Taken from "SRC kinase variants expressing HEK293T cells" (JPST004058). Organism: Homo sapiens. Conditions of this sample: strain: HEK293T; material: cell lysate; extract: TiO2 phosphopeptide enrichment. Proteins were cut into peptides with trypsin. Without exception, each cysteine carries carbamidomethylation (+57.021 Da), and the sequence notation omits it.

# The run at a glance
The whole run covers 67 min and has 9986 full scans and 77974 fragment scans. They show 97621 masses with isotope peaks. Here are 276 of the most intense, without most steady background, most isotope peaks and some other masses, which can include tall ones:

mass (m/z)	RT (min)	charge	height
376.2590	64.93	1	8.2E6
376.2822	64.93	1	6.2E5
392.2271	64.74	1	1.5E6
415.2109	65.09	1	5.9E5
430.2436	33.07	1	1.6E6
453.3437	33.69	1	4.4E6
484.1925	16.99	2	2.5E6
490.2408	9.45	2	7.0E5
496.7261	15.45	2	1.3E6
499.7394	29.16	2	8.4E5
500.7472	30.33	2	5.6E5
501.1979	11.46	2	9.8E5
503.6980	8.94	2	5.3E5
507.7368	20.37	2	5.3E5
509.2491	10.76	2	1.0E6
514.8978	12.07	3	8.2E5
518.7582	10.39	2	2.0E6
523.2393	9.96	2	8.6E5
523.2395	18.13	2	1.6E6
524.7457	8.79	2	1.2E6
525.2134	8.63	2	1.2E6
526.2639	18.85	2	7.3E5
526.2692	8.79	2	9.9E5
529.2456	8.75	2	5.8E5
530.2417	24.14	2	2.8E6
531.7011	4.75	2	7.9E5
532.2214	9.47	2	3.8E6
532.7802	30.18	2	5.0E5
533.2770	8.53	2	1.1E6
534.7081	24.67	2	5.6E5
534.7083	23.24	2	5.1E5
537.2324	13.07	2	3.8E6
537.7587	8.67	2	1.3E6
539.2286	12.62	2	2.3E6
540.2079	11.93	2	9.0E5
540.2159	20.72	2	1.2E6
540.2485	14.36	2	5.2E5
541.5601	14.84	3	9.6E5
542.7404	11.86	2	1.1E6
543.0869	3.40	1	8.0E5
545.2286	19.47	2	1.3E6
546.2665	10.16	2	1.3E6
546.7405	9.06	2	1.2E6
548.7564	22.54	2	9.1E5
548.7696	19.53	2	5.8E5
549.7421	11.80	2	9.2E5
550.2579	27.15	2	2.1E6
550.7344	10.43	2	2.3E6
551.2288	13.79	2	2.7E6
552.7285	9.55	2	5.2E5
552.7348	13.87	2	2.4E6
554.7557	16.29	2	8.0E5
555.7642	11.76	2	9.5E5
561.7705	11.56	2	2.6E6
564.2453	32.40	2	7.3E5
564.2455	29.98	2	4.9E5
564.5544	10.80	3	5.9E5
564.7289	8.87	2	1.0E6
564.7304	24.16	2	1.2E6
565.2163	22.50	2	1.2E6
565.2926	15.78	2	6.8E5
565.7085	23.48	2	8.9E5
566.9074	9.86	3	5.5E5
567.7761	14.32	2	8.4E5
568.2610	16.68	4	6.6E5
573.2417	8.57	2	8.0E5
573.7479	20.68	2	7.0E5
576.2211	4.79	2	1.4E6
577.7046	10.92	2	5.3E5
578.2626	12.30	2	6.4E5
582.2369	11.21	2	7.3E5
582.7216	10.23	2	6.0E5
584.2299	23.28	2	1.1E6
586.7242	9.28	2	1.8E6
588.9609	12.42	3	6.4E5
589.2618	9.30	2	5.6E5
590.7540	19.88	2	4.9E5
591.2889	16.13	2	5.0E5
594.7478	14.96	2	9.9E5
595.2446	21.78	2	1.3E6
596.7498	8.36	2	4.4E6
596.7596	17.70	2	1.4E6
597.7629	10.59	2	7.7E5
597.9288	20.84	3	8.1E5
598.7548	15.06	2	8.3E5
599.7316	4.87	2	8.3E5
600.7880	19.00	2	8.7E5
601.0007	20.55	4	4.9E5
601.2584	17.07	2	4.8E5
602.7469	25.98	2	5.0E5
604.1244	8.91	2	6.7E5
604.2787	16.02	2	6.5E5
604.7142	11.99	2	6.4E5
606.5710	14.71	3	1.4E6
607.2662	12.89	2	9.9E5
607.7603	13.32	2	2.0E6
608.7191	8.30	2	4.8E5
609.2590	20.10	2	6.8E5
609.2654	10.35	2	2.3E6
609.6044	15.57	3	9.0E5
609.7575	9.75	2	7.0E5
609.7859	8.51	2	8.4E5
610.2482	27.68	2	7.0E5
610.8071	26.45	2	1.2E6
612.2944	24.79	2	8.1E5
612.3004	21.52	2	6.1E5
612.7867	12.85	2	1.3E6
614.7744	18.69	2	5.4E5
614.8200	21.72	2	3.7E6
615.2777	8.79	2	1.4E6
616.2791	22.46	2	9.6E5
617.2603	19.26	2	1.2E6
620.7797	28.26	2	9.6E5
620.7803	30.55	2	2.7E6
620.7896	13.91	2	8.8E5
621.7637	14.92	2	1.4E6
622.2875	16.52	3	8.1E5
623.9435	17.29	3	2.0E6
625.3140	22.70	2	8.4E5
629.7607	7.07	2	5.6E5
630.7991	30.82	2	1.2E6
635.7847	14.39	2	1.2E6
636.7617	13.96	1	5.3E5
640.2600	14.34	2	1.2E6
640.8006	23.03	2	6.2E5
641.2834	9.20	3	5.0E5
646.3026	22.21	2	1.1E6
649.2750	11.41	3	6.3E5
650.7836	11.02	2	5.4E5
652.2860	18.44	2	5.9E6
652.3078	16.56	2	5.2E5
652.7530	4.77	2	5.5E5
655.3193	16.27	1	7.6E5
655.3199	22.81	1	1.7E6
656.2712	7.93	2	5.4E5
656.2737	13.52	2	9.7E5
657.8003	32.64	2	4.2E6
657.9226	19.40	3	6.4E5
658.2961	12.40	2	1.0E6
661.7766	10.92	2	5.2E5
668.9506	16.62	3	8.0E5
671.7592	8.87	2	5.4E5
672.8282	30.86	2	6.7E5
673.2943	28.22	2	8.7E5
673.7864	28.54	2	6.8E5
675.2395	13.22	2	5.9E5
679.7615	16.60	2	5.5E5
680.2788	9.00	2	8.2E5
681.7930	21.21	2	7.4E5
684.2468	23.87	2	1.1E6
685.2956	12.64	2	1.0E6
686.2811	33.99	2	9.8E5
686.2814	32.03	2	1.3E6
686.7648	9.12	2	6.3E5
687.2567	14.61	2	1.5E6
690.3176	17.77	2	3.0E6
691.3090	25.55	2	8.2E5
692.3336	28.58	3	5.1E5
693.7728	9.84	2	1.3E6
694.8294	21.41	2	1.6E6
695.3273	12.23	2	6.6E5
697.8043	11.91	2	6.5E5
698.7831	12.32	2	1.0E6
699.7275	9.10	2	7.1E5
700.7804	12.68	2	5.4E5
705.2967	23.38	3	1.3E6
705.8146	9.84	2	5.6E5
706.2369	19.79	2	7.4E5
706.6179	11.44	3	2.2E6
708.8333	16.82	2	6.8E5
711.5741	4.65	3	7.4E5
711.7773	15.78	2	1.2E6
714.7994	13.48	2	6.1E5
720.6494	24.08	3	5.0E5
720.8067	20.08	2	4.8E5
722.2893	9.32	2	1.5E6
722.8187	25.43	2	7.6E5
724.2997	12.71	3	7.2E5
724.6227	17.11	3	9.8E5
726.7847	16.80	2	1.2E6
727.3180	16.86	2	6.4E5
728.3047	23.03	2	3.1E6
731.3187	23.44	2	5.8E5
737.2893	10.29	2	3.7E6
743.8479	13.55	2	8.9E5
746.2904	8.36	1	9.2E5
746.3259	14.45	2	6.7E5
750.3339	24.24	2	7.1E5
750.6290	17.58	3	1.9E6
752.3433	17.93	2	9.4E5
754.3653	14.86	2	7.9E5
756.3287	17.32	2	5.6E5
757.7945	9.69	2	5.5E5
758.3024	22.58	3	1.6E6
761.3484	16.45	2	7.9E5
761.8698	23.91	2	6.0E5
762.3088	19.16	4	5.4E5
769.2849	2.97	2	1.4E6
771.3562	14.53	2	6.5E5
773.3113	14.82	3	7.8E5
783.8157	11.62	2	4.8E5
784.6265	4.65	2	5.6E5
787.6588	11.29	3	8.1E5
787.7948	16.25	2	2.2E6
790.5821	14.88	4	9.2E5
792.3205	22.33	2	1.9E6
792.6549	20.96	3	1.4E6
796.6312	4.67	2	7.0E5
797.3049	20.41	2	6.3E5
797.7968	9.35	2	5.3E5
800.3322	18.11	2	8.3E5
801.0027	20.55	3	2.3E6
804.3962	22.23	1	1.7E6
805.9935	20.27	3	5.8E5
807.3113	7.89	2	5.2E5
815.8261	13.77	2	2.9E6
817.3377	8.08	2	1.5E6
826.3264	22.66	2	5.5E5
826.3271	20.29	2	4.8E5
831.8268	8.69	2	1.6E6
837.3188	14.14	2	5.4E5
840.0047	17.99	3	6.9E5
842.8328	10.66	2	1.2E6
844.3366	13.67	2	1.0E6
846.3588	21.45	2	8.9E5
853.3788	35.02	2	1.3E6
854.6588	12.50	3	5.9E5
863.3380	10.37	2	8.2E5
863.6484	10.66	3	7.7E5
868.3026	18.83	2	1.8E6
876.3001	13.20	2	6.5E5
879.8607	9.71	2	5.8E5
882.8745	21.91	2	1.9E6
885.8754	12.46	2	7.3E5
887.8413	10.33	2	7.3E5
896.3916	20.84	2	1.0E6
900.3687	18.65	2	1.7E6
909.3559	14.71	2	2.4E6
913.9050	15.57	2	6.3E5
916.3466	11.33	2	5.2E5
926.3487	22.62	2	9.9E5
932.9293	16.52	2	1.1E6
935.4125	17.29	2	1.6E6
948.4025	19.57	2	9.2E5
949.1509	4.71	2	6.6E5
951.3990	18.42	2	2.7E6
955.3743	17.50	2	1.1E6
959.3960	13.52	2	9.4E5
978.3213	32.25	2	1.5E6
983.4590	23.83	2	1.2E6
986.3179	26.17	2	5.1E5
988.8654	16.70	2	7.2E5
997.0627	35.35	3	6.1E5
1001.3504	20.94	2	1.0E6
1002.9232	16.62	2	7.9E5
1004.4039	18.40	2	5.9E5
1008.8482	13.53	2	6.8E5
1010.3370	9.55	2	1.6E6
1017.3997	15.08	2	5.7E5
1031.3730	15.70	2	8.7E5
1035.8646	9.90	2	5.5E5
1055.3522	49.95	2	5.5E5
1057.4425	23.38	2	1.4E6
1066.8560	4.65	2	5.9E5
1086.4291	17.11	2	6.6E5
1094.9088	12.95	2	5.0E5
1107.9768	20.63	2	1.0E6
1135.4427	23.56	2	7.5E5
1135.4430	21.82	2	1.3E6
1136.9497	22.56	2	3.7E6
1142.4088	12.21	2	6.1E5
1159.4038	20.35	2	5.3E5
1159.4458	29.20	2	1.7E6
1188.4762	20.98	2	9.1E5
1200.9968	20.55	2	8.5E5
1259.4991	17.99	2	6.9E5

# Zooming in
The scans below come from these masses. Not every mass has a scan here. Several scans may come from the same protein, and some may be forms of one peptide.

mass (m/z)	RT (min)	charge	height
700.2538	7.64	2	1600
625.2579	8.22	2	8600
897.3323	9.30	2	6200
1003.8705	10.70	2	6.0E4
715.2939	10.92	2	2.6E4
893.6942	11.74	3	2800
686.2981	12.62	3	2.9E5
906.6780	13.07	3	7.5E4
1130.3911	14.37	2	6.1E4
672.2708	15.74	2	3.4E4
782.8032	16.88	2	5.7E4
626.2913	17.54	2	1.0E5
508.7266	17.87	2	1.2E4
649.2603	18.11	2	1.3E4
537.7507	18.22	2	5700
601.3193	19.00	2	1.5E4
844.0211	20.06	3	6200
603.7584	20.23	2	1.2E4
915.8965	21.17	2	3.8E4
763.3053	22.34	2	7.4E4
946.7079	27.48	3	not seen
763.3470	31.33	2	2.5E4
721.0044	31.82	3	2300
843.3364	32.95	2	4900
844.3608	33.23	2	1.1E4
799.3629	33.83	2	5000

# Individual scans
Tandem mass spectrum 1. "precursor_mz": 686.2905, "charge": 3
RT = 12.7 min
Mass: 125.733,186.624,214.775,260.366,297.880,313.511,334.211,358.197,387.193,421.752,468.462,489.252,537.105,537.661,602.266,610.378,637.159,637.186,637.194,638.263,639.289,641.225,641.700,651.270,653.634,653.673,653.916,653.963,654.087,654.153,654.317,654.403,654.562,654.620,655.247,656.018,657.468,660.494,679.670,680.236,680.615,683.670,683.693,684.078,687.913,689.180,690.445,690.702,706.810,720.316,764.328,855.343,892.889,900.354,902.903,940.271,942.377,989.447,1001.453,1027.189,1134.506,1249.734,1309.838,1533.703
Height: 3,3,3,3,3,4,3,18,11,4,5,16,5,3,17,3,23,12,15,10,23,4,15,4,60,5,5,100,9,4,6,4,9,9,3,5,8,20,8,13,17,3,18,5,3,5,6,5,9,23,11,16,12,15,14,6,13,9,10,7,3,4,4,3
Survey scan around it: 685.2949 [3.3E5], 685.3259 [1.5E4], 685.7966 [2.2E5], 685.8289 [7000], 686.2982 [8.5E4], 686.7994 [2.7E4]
Peaks accounted for: 653.963 [p-98(3+) M+1] | 653.634 [p-98(3+)] | 358.197 [y6(2+)] | 680.615 [p-17(3+)] | 602.266 [y10(2+)] | 900.354 [y15(2+)] | 892.889 [b17-98(2+)] | 387.193 [y3] | 638.263 [b6]
Shortlist:
  ASVRGS[+79.9663]SEEDEDARTPDR (50%)
  AS[+79.9663]VRGSSEEDEDARTPDR (35%)
  other (15%)
The fragments leave the site open.

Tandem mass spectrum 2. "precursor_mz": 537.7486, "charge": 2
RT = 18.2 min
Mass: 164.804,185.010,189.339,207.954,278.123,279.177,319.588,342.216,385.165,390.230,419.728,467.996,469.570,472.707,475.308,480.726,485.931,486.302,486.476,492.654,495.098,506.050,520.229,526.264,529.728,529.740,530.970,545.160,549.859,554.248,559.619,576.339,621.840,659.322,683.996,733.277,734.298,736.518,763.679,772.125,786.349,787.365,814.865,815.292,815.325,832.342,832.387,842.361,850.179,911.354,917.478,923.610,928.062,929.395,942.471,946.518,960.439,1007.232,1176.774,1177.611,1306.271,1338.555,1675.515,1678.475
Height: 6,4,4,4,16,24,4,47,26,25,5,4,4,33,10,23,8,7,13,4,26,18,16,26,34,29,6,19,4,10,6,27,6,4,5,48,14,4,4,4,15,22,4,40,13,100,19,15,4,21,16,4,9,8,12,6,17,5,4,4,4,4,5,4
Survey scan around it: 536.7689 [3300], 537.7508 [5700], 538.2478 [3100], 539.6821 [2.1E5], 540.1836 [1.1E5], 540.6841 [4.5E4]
Peaks accounted for: 832.342 [y6] | 733.277 [y5] | 342.216 [b3] | 815.292 [b6] | 480.726 [y7(2+)] | 911.354 [b7-17] | 960.439 [y7] | 278.123 [b5-17(2+)] | 815.325 [y6-17] | 554.248 [b5-18]
Shortlist:
  NKVDDY[+79.9663]IK (95%)

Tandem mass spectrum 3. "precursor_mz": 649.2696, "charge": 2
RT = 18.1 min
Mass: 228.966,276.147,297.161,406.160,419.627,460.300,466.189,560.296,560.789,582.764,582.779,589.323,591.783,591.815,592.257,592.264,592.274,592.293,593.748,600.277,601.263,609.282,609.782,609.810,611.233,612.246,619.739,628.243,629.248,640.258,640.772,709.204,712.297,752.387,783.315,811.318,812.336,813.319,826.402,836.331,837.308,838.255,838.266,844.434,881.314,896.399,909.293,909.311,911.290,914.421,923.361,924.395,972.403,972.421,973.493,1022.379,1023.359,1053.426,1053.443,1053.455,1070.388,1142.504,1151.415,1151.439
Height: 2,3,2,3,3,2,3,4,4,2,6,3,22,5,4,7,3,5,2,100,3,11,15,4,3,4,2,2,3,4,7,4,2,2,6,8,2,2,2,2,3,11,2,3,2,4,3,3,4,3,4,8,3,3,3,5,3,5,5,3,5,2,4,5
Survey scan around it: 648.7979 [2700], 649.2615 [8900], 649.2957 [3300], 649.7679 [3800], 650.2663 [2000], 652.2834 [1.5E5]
Peaks accounted for: 600.277 [p-98(2+)] | 838.255 [b6] | 924.395 [b8-98] | 811.318 [b7-98] | 1022.379 [b8] | 1053.443 [b9-98] | 1070.388 [y8] | 1151.415 [b9] | 709.204 [b5] | 640.258 [p-18(2+)] | 406.160 [b7-98(2+)] | 909.293 [b7] | 466.189 [b4] | 589.323 [y5] | 611.233 [b5-98] | 419.627 [b6(2+)] | 972.403 [y8-98]
Shortlist:
  RAS[+79.9663]AY[+79.9663]EALEK (99%)

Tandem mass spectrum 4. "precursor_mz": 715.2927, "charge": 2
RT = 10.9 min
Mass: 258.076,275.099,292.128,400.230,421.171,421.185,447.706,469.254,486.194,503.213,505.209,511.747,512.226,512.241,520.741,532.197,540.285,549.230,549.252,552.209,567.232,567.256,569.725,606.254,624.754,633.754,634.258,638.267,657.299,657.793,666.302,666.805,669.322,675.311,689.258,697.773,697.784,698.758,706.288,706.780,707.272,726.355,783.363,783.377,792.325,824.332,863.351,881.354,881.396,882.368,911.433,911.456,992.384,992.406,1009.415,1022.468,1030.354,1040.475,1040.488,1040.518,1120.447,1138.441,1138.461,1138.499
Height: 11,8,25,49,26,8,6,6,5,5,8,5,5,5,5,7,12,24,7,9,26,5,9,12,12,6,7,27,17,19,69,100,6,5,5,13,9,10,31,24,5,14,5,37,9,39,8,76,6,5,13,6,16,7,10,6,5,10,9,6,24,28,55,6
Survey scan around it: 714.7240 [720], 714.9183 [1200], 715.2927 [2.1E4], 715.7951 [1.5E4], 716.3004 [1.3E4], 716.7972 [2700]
Peaks accounted for: 666.805 [p-98(2+) M+1] | 881.354 [y8] | 666.302 [p-98(2+)] | 1138.461 [y10] | 400.230 [y3] | 824.332 [y7] | 783.377 [y8-98] | 706.288 [p-18(2+)] | 638.267 [y5] | 567.232 [y4] | 421.171 [b3] | 292.128 [b2] | 549.230 [b4] | 706.780 [p-17(2+)] | 1120.447 [y10-18] | 992.384 [y9-17] | 726.355 [y7-98] | 911.433 [y9-98] | 540.285 [y5-98] | 606.254 [b5] | 624.754 [y11-18(2+)] | 1040.475 [y10-98] | 1009.415 [y9] | 569.725 [y10(2+)] | 792.325 [b7] | 505.209 [y9(2+)] | 275.099 [b2-17] | 863.351 [b8] | 634.258 [y11(2+) M+1] | 532.197 [b4-17] | 633.754 [y11(2+)] | 669.322 [y6-98] | 469.254 [y4-98] | 520.741 [y10-98(2+)] | 1030.354 [b9]
Shortlist:
  YQEQGGEAS[+79.9663]PQR (99%)

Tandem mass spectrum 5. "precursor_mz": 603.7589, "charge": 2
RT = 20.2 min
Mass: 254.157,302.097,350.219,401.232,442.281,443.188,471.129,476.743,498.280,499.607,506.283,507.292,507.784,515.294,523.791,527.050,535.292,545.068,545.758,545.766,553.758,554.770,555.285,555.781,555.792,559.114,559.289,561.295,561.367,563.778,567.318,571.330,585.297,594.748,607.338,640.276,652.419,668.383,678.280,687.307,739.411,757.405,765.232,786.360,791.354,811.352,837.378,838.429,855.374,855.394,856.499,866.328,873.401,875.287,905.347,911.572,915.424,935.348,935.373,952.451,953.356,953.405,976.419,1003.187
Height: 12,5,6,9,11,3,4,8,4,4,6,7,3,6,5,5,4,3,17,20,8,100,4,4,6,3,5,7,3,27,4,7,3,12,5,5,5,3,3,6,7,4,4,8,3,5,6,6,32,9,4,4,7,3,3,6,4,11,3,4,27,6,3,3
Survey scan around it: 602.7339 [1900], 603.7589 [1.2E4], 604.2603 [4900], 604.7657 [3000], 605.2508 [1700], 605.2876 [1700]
Peaks accounted for: 554.770 [p-98(2+)] | 855.374 [y7-98] | 953.356 [y7] | 594.748 [p-18(2+)] | 254.157 [b2] | 442.281 [y4] | 935.348 [b7] | 786.360 [y6] | 837.378 [b7-98] | 765.232 [b5]
Shortlist:
  RPS[+79.9663]TY[+79.9663]GIPR (90%)
  RPST[+79.9663]Y[+79.9663]GIPR (5%)
The fragments leave the site open.

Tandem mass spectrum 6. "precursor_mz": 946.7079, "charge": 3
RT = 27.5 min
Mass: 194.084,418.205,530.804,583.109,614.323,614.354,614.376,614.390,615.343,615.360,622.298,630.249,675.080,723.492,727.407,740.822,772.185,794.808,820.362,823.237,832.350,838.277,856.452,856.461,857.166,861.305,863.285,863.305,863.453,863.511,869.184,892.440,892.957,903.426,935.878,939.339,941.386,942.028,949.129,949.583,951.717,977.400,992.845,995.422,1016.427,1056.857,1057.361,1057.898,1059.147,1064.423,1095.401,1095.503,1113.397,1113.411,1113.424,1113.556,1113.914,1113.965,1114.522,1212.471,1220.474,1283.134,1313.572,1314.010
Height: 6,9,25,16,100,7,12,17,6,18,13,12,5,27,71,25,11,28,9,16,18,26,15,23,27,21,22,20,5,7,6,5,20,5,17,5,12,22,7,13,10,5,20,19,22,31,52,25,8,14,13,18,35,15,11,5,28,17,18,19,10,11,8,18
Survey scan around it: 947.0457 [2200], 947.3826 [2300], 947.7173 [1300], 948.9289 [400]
Peaks accounted for: -
Shortlist: not identified

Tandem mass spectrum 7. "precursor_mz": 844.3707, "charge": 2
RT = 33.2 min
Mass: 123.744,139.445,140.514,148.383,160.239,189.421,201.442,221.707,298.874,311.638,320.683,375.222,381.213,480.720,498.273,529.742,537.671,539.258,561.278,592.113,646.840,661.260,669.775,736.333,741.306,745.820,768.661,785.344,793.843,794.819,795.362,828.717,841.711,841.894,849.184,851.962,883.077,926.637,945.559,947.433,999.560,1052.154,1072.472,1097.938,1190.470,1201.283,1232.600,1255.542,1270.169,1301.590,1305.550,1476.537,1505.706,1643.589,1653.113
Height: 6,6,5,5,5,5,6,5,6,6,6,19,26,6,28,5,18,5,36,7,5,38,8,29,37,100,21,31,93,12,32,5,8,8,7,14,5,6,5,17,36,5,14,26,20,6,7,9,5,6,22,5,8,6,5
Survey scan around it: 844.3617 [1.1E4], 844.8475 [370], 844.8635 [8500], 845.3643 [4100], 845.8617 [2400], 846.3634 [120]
Peaks accounted for: 793.843 [y12(2+)] | 741.306 [b5] | 561.278 [y5] | 785.344 [y12-17(2+)] | 498.273 [b4] | 1190.470 [y9] | 375.222 [y3] | 947.433 [y8]
Shortlist:
  TPWLY[+79.9663]EQEGEVEK (45%)
  other (55%)

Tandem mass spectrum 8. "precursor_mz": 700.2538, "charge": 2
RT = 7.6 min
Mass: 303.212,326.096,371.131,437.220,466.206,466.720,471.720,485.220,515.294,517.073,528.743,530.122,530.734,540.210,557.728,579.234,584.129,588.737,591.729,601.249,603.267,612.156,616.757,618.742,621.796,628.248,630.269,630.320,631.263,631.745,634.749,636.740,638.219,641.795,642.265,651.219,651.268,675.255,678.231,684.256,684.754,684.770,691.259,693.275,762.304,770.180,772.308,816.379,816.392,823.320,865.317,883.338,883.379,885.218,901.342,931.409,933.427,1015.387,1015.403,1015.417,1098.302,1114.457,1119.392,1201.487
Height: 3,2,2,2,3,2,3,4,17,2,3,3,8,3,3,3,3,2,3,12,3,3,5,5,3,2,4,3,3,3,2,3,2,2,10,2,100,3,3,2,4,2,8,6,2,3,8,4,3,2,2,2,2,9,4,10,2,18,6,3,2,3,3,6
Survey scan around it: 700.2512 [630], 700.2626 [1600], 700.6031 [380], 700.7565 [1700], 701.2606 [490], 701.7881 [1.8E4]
Peaks accounted for: 651.268 [p-98(2+)] | 515.294 [y4] | 931.409 [y8] | 885.218 [b8] | 691.259 [p-18(2+)] | 530.734 [y9(2+)] | 616.757 [y11(2+)] | 816.379 [y7] | 466.206 [y8(2+)] | 303.212 [y2] | 584.129 [b5] | 630.320 [y5] | 770.180 [b7] | 579.234 [y10-18(2+)]
Shortlist:
  S[+79.9663]GDEDGEDPDKR (99%)

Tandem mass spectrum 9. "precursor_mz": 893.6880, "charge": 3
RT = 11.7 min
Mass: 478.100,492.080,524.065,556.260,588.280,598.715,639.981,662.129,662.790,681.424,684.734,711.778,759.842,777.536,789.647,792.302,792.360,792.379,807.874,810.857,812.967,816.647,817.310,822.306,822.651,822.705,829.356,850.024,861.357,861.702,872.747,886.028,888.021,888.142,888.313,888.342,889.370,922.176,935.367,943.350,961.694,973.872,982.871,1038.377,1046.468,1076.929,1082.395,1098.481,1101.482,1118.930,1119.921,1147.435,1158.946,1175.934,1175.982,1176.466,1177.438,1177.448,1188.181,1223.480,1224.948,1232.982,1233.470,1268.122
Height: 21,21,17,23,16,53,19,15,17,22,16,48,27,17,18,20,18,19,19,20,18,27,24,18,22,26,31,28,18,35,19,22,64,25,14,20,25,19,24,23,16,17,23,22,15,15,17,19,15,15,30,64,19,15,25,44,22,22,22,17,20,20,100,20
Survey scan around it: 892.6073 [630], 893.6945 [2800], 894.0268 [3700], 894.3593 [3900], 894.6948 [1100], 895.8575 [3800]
Peaks accounted for: 888.021 [p-17(3+)] | 1147.435 [y21(2+)] | 598.715 [y10(2+)] | 1232.982 [y23(2+)] | 810.857 [b16(2+)] | 1223.480 [b23(2+)] | 973.872 [y17-17(2+)] | 1175.934 [y22(2+)] | 1118.930 [y20(2+)] | 888.313 [y7]
Shortlist:
  TLNGGSDAQDGNQPQHNGES[+79.9663]NEDSK (60%)
  TLNGGSDAQDGNQPQHNGESNEDS[+79.9663]K (30%)
The fragments leave the site open.

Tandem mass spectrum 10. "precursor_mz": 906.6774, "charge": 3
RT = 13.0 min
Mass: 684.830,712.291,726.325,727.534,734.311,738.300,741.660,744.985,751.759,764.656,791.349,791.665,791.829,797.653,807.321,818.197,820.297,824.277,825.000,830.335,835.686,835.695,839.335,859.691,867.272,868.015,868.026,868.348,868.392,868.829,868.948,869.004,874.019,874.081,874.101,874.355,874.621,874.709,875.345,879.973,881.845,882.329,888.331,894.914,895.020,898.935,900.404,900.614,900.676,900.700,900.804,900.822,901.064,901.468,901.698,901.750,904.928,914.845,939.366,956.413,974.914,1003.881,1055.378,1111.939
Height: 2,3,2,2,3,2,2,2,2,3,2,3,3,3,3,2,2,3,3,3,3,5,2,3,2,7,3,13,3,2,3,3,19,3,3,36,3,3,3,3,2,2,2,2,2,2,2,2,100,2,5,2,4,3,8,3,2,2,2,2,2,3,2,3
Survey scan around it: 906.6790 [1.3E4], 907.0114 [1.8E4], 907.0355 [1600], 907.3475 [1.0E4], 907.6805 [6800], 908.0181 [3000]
Peaks accounted for: -
Shortlist: unknown

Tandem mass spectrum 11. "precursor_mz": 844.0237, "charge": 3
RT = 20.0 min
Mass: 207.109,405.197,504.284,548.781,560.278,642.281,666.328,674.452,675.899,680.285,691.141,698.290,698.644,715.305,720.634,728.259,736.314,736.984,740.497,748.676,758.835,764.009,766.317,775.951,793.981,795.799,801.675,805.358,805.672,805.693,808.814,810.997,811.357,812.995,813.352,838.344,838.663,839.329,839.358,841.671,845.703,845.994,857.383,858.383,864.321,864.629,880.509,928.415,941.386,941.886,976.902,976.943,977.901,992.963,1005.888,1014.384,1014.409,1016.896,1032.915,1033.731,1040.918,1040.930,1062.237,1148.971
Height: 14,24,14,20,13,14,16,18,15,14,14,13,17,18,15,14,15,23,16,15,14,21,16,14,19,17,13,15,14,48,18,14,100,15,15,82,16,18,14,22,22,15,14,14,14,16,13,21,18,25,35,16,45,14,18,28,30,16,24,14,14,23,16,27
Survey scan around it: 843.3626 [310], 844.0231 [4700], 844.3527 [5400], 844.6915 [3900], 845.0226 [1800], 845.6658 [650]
Peaks accounted for: 811.357 [p-98(3+)] | 838.344 [p-17(3+)] | 976.902 [y17(2+)] | 1014.409 [y8] | 941.886 [y16(2+) M+1] | 405.197 [y3] | 1040.930 [y18(2+)] | 715.305 [b13(2+)] | 941.386 [y16(2+)] | 666.328 [b13-98(2+)] | 758.835 [b14(2+)]
Shortlist:
  FSSQQAATKQS[+79.9663]NASS[+79.9663]DVEVEEK (45%)
  FSSQQAATKQSNAS[+79.9663]S[+79.9663]DVEVEEK (20%)
  FSSQQAATKQS[+79.9663]NAS[+79.9663]SDVEVEEK (10%)
  FSSQQAAT[+79.9663]KQSNASS[+79.9663]DVEVEEK (5%)
  other (20%)
The fragments leave the site open.

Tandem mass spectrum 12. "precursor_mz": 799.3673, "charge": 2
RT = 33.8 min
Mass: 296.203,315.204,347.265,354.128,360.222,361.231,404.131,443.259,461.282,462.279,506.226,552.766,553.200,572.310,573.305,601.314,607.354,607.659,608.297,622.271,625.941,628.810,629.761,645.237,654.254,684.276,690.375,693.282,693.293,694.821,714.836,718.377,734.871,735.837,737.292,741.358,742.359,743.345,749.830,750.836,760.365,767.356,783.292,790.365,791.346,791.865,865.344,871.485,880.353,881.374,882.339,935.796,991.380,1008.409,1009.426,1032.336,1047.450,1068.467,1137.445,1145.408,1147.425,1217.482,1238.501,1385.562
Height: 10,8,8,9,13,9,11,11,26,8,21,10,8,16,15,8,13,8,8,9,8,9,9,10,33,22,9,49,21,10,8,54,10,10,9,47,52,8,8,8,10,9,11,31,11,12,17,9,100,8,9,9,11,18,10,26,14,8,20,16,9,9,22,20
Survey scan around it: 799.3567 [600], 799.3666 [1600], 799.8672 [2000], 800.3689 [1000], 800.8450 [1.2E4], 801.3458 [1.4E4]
Peaks accounted for: 880.353 [y6] | 718.377 [b6] | 693.282 [y10(2+)] | 654.254 [y4] | 790.365 [p-18(2+)] | 461.282 [b4] | 684.276 [y10-18(2+)] | 1238.501 [y9] | 506.226 [internal FTEQ] | 1385.562 [y10] | 1137.445 [y8] | 1008.409 [y7] | 572.310 [b5-18] | 360.222 [b3] | 443.259 [b4-18] | 991.380 [y7-17] | 783.292 [y5] | 749.830 [y11(2+)] | 553.200 [y3]
Shortlist:
  VLFTEQPETY[+79.9663]YK (50%)
  VLFTEQPETYY[+79.9663]K (45%)
The fragments leave the site open.

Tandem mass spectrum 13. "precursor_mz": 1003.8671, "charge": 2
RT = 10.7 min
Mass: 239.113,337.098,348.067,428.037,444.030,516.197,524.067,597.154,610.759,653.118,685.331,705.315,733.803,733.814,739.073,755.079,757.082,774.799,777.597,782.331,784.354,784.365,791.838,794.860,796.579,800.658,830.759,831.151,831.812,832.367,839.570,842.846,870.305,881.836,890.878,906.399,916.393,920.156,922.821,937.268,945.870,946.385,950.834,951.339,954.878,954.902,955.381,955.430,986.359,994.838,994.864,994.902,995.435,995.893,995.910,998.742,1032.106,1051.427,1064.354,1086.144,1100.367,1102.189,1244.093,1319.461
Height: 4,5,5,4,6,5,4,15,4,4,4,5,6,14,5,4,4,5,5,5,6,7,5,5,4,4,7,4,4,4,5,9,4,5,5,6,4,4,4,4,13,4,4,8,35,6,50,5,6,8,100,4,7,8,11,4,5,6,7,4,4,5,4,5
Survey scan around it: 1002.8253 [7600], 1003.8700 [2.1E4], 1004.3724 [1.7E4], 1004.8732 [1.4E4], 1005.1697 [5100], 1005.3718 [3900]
Peaks accounted for: 994.864 [p-18(2+)] | 955.381 [p-98(2+) M+1] | 954.878 [p-98(2+)] | 733.814 [y12(2+)] | 1064.354 [b8] | 830.759 [b13(2+)] | 782.331 [y13-18(2+)] | 881.836 [y14(2+)]
Shortlist:
  EDT[+79.9663]DHEEKAS[+79.9663]NEDVTK (50%)
  EDT[+79.9663]DHEEKASNEDVT[+79.9663]K (40%)
The fragments leave the site open.

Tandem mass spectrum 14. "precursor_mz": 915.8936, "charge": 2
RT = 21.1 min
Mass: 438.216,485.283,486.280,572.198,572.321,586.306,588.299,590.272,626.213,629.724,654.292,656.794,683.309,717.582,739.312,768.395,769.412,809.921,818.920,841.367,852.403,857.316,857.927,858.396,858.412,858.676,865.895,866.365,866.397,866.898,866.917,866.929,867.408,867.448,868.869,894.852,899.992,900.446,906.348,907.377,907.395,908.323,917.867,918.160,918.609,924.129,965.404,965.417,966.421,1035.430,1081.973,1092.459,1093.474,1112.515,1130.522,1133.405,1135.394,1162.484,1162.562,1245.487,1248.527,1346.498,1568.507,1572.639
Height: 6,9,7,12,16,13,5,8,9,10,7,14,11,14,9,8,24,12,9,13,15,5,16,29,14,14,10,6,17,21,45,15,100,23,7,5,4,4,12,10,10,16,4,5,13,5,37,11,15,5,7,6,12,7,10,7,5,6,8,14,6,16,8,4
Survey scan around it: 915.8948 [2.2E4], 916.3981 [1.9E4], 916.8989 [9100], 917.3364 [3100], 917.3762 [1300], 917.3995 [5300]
Peaks accounted for: 965.404 [y9] | 866.898 [p-98(2+)] | 1346.498 [b11] | 572.321 [y6] | 1245.487 [y11] | 907.377 [p-17(2+)] | 739.312 [y7] | 485.283 [y5] | 768.395 [b7-98] | 1248.527 [b11-98] | 1092.459 [b9] | 866.365 [b7]
Shortlist:
  RVTNDIS[+79.9663]PES[+79.9663]SPGVGR (55%)
  RVTNDIS[+79.9663]PESS[+79.9663]PGVGR (35%)
The fragments leave the site open.

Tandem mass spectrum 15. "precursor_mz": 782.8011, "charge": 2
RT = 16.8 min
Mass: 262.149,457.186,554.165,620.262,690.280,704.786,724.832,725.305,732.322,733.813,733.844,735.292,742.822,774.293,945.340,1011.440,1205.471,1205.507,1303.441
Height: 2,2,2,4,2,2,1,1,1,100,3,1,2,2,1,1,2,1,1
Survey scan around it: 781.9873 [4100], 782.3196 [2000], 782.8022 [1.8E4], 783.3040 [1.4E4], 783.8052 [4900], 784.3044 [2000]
Peaks accounted for: 733.813 [p-98(2+)] | 620.262 [y5] | 1205.471 [b10-98] | 774.293 [p-17(2+)] | 262.149 [y2] | 554.165 [b4] | 945.340 [b7] | 1011.440 [y8] | 732.322 [b6-98] | 1303.441 [b10] | 735.292 [y6]
Shortlist:
  S[+79.9663]RDDLYDQDDSR (90%)

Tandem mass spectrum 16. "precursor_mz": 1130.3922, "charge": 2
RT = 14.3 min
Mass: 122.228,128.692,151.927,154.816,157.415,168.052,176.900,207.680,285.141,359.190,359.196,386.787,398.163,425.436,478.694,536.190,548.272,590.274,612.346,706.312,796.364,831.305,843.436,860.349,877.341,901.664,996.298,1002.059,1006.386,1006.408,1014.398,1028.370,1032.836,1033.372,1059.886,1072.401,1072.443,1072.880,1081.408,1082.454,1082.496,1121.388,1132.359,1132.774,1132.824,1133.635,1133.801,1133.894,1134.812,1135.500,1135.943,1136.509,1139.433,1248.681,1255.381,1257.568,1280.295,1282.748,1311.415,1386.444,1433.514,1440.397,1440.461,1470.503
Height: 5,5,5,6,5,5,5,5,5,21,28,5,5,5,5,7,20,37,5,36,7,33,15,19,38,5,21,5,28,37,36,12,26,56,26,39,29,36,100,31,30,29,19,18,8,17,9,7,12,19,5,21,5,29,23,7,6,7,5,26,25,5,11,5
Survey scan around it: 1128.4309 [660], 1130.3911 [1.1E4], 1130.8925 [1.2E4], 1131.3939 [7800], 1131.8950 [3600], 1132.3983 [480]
Peaks accounted for: 1081.408 [p-98(2+)] | 877.341 [y8] | 590.274 [y5] | 1121.388 [p-18(2+)] | 1006.386 [y9] | 996.298 [b9] | 359.190 [b4] | 1440.461 [b13]
Shortlist:
  TGVTS[+79.9663]TSDS[+79.9663]EEEGDDQEGEK (30%)
  TGVTS[+79.9663]TS[+79.9663]DSEEEGDDQEGEK (20%)
  TGVTSTS[+79.9663]DS[+79.9663]EEEGDDQEGEK (10%)
  TGVTST[+79.9663]SDS[+79.9663]EEEGDDQEGEK (5%)
  other (35%)
The fragments leave the site open.

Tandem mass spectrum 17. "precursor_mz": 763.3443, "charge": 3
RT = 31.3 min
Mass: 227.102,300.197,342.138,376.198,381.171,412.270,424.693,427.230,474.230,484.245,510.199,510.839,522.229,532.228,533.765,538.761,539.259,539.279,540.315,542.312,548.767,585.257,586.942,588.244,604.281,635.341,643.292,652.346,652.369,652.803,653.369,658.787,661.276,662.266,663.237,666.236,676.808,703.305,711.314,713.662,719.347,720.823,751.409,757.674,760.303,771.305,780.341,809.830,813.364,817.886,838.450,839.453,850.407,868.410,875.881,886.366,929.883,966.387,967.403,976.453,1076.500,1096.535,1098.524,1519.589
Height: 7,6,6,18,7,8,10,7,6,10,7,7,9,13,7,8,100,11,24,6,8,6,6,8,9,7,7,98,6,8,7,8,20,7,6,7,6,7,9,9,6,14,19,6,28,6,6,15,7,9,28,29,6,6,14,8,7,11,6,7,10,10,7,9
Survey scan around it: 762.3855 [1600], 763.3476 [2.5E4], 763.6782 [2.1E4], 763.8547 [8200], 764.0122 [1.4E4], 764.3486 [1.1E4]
Peaks accounted for: 539.259 [y4] | 652.346 [y5] | 839.453 [y7 M+1] | 838.450 [y7] | 540.315 [b5] | 751.409 [y6] | 376.198 [y3] | 966.387 [b9] | 484.245 [y8(2+)] | 1096.535 [y9] | 522.229 [y4-17] | 604.281 [y10-18(2+)] | 1519.589 [b14-18] | 548.767 [y9(2+)] | 652.803 [y11-18(2+)] | 929.883 [y16-18(2+)] | 227.102 [internal PE] | 868.410 [b9-98] | 757.674 [p-17(3+)]
Shortlist:
  VLQAQGSS[+79.9663]DPEEESVLYSNR (55%)
  VLQAQGS[+79.9663]SDPEEESVLYSNR (35%)
The fragments leave the site open.

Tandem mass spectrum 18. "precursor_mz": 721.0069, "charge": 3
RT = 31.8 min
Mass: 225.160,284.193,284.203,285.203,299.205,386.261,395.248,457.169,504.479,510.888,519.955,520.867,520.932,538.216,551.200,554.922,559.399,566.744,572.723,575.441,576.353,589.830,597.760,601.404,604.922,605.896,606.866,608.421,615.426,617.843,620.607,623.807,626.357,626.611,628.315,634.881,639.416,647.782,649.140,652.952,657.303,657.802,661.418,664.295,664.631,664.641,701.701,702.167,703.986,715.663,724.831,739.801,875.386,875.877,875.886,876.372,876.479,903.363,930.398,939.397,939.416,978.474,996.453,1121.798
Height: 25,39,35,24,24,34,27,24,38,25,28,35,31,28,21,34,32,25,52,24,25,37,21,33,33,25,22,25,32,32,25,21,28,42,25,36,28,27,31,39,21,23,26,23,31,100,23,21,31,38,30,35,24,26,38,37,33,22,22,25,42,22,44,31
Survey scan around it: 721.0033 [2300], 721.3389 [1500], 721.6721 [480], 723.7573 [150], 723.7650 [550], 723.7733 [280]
Peaks accounted for: 939.416 [y16(2+)] | 626.611 [y16(3+)] | 284.193 [b3] | 875.886 [y15(2+) M+1] | 724.831 [y12(2+)] | 647.782 [y11-17(2+)] | 875.386 [y15(2+)] | 930.398 [y16-18(2+)]
Shortlist:
  GLLQDDAHPTLVTY[+79.9663]ADHSK (50%)
  GLLQDDAHPTLVTYADHS[+79.9663]K (5%)
  other (45%)
The fragments leave the site open.

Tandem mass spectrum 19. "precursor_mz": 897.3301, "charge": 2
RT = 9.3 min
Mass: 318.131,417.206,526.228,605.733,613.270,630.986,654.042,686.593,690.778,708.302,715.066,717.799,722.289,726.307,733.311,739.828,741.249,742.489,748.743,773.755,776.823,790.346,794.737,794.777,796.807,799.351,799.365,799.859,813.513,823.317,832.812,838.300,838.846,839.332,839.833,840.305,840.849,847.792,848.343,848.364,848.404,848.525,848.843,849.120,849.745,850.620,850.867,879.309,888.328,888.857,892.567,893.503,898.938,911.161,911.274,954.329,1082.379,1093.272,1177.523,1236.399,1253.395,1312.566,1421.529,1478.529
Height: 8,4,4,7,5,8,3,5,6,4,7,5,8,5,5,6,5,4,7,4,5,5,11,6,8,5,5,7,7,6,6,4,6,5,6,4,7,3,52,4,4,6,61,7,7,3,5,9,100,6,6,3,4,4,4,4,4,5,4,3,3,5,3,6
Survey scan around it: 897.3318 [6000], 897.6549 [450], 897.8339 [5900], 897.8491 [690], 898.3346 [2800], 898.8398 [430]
Peaks accounted for: 888.328 [p-18(2+)] | 848.343 [p-98(2+)] | 318.131 [b3] | 605.733 [y9(2+)] | 823.317 [b7-18] | 832.812 [y13(2+)] | 733.311 [y12-98(2+)] | 1082.379 [y8] | 838.300 [y6] | 417.206 [b4]
Shortlist:
  ETSVS[+79.9663]KEDT[+79.9663]DHEEK (75%)
  ETS[+79.9663]VSKEDT[+79.9663]DHEEK (10%)
The fragments leave the site open.

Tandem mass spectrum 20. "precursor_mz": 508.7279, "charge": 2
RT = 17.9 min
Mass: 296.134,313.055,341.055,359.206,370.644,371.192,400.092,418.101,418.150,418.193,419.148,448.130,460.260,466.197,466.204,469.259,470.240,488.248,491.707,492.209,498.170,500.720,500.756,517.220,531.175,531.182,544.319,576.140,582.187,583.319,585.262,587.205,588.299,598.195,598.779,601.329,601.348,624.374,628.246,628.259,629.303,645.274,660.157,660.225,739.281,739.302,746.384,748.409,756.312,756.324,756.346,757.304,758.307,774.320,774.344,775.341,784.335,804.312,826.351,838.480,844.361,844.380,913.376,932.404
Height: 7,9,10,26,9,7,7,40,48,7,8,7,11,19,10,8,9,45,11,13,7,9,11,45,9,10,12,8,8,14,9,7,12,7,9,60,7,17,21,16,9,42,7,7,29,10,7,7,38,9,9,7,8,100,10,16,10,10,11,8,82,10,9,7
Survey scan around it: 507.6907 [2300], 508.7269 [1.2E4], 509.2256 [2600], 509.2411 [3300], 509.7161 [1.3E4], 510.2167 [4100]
Peaks accounted for: 774.320 [y5] | 418.150 [y2] | 517.220 [y3] | 645.274 [y4] | 756.312 [y5-18] | 628.246 [y4-17] | 757.304 [y5-17] | 371.192 [internal IEQ]
Shortlist:
  EIEQVY[+79.9663]R (95%)

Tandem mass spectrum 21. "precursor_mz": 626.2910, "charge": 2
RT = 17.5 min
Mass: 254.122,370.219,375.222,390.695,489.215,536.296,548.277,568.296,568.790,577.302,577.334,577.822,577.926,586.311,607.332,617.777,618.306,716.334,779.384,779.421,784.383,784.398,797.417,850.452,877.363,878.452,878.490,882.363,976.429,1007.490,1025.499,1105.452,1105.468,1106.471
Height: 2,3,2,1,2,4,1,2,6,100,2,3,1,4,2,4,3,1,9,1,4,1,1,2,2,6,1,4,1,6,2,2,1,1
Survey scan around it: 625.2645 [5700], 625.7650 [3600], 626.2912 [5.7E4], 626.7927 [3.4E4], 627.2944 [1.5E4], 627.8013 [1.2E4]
Peaks accounted for: 577.302 [p-98(2+)] | 779.384 [b8-98] | 878.452 [b9-98] | 1007.490 [b10-98] | 882.363 [y8] | 536.296 [b5-98] | 784.383 [y8-98] | 617.777 [p-17(2+)] | 370.219 [b3] | 618.306 [y6] | 877.363 [b8] | 375.222 [y3] | 607.332 [b6-98] | 254.122 [b2-17] | 1106.471 [b10 M+1] | 1105.468 [b10] | 976.429 [b9]
Shortlist:
  NRVPS[+79.9663]AGDVEK (99%)

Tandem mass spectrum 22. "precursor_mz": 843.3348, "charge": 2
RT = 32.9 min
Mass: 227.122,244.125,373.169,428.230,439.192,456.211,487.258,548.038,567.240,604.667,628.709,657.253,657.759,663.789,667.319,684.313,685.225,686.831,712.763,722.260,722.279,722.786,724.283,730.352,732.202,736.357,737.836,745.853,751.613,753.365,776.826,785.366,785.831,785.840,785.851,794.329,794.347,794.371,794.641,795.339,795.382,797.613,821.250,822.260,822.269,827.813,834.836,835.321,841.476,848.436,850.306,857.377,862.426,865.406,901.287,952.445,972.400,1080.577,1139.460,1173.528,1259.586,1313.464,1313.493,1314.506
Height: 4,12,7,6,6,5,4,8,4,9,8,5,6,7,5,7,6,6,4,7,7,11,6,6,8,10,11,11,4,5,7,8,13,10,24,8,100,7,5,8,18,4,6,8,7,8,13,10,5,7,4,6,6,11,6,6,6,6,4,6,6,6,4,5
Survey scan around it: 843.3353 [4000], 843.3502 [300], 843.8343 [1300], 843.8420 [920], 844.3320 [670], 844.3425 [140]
Peaks accounted for: 794.347 [p-98(2+)] | 785.831 [y13(2+)] | 834.836 [p-17(2+)] | 244.125 [b2] | 865.406 [b7] | 373.169 [b3] | 776.826 [y13-18(2+)] | 657.759 [y11(2+) M+1] | 821.250 [y7] | 657.253 [y11(2+)] | 1314.506 [y11 M+1] | 487.258 [y5] | 1313.493 [y11] | 712.763 [y12-18(2+)]
Shortlist:
  DKEPFTFS[+79.9663]S[+79.9663]PASGR (70%)
  DKEPFTFSS[+79.9663]PAS[+79.9663]GR (15%)
  other (15%)
The fragments leave the site open.

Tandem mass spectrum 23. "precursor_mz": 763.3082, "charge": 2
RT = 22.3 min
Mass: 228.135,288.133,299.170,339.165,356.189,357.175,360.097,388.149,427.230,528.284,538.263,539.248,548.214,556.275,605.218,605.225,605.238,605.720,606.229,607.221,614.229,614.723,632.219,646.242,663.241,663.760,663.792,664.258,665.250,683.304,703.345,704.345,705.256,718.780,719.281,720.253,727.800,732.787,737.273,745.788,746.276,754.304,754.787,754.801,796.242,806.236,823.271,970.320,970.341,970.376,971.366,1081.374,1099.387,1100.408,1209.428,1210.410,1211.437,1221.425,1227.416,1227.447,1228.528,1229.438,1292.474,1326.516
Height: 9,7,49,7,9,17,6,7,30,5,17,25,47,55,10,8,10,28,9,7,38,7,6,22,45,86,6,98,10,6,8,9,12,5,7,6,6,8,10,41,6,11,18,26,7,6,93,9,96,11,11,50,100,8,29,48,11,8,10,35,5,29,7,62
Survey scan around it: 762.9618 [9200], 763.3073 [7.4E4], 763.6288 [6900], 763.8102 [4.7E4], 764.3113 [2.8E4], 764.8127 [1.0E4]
Peaks accounted for: 1099.387 [y8] | 664.258 [y10(2+) M+1] | 970.341 [y7] | 823.271 [y6] | 663.760 [y10(2+)] | 1326.516 [y10] | 556.275 [b5] | 1081.374 [y8-18] | 299.170 [b3] | 1210.410 [y9-17] | 548.214 [y4] | 663.241 [y5] | 614.229 [y9(2+)] | 1227.447 [y9] | 427.230 [b4] | 1209.428 [y9-18] | 605.720 [y9-17(2+)] | 539.248 [b5-17] | 754.787 [p-17(2+)] | 538.263 [b5-18] | 754.304 [p-18(2+)] | 605.218 [y9-18(2+)] | 228.135 [internal QV] | 1221.425 [b9] | 703.345 [b6] | 719.281 [y11-17(2+)] | 727.800 [y11(2+)] | 806.236 [y6-17] | 718.780 [y11-18(2+)]
Shortlist:
  AQVQEFCDY[+79.9663]GTK (99%)

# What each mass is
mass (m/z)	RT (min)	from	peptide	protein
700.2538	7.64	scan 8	S[+79.9663]GDEDGEDPDKR	HDAC2
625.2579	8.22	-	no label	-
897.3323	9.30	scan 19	ETSVS[+79.9663]KEDT[+79.9663]DHEEK (site uncertain)	PSIP1
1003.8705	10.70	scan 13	EDT[+79.9663]DHEEKAS[+79.9663]NEDVTK (site uncertain)	PSIP1
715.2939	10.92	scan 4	YQEQGGEAS[+79.9663]PQR	DBNL
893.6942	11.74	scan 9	TLNGGSDAQDGNQPQHNGES[+79.9663]NEDSK (site uncertain)	PSIP1
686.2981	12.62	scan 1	ASVRGS[+79.9663]SEEDEDARTPDR (site uncertain)	LEMD2
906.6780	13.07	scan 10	no label	-
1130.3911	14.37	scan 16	TGVTS[+79.9663]TSDS[+79.9663]EEEGDDQEGEK (only a guess)	PSIP1, if the peptide is right
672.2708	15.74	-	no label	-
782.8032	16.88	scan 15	S[+79.9663]RDDLYDQDDSR	LSR
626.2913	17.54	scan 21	NRVPS[+79.9663]AGDVEK	TOMM34
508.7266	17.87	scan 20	EIEQVY[+79.9663]R	PPHLN1
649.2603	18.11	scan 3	RAS[+79.9663]AY[+79.9663]EALEK	TOMM34
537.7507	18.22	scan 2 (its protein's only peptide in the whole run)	NKVDDY[+79.9663]IK	UBE2F (rests on one peptide)
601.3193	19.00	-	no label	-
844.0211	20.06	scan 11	FSSQQAATKQS[+79.9663]NASS[+79.9663]DVEVEEK (site uncertain)	PSIP1
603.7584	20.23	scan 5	RPS[+79.9663]TY[+79.9663]GIPR (site uncertain)	GTF2I
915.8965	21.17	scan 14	RVTNDIS[+79.9663]PES[+79.9663]SPGVGR (site uncertain)	PCM1
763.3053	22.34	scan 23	AQVQEFCDY[+79.9663]GTK	METTL3
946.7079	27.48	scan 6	no label	-
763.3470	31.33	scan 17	VLQAQGSS[+79.9663]DPEEESVLYSNR (site uncertain)	TOMM34
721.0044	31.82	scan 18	GLLQDDAHPTLVTY[+79.9663]ADHSK (uncertain)	METTL3, if the peptide is right
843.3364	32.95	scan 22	DKEPFTFS[+79.9663]S[+79.9663]PASGR (site uncertain)	TAF2
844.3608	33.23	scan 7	TPWLY[+79.9663]EQEGEVEK (only a guess)	PCM1, if the peptide is right
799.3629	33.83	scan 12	VLFTEQPETY[+79.9663]YK (site uncertain)	INTS1

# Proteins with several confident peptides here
- Scans 3, 17 and 21: 3 peptides of Mitochondrial import receptor subunit TOM34 (TOMM34, Q15785). These scans cover residues 38-57, 91-100 and 182-192 of its 309 residues.
- Scans 9, 11, 13 and 19: 4 peptides of PC4 and SFRS1-interacting protein (PSIP1, O75475). These scans cover residues 92-135 and 477-501 of its 530 residues. Scan 16 may belong here too.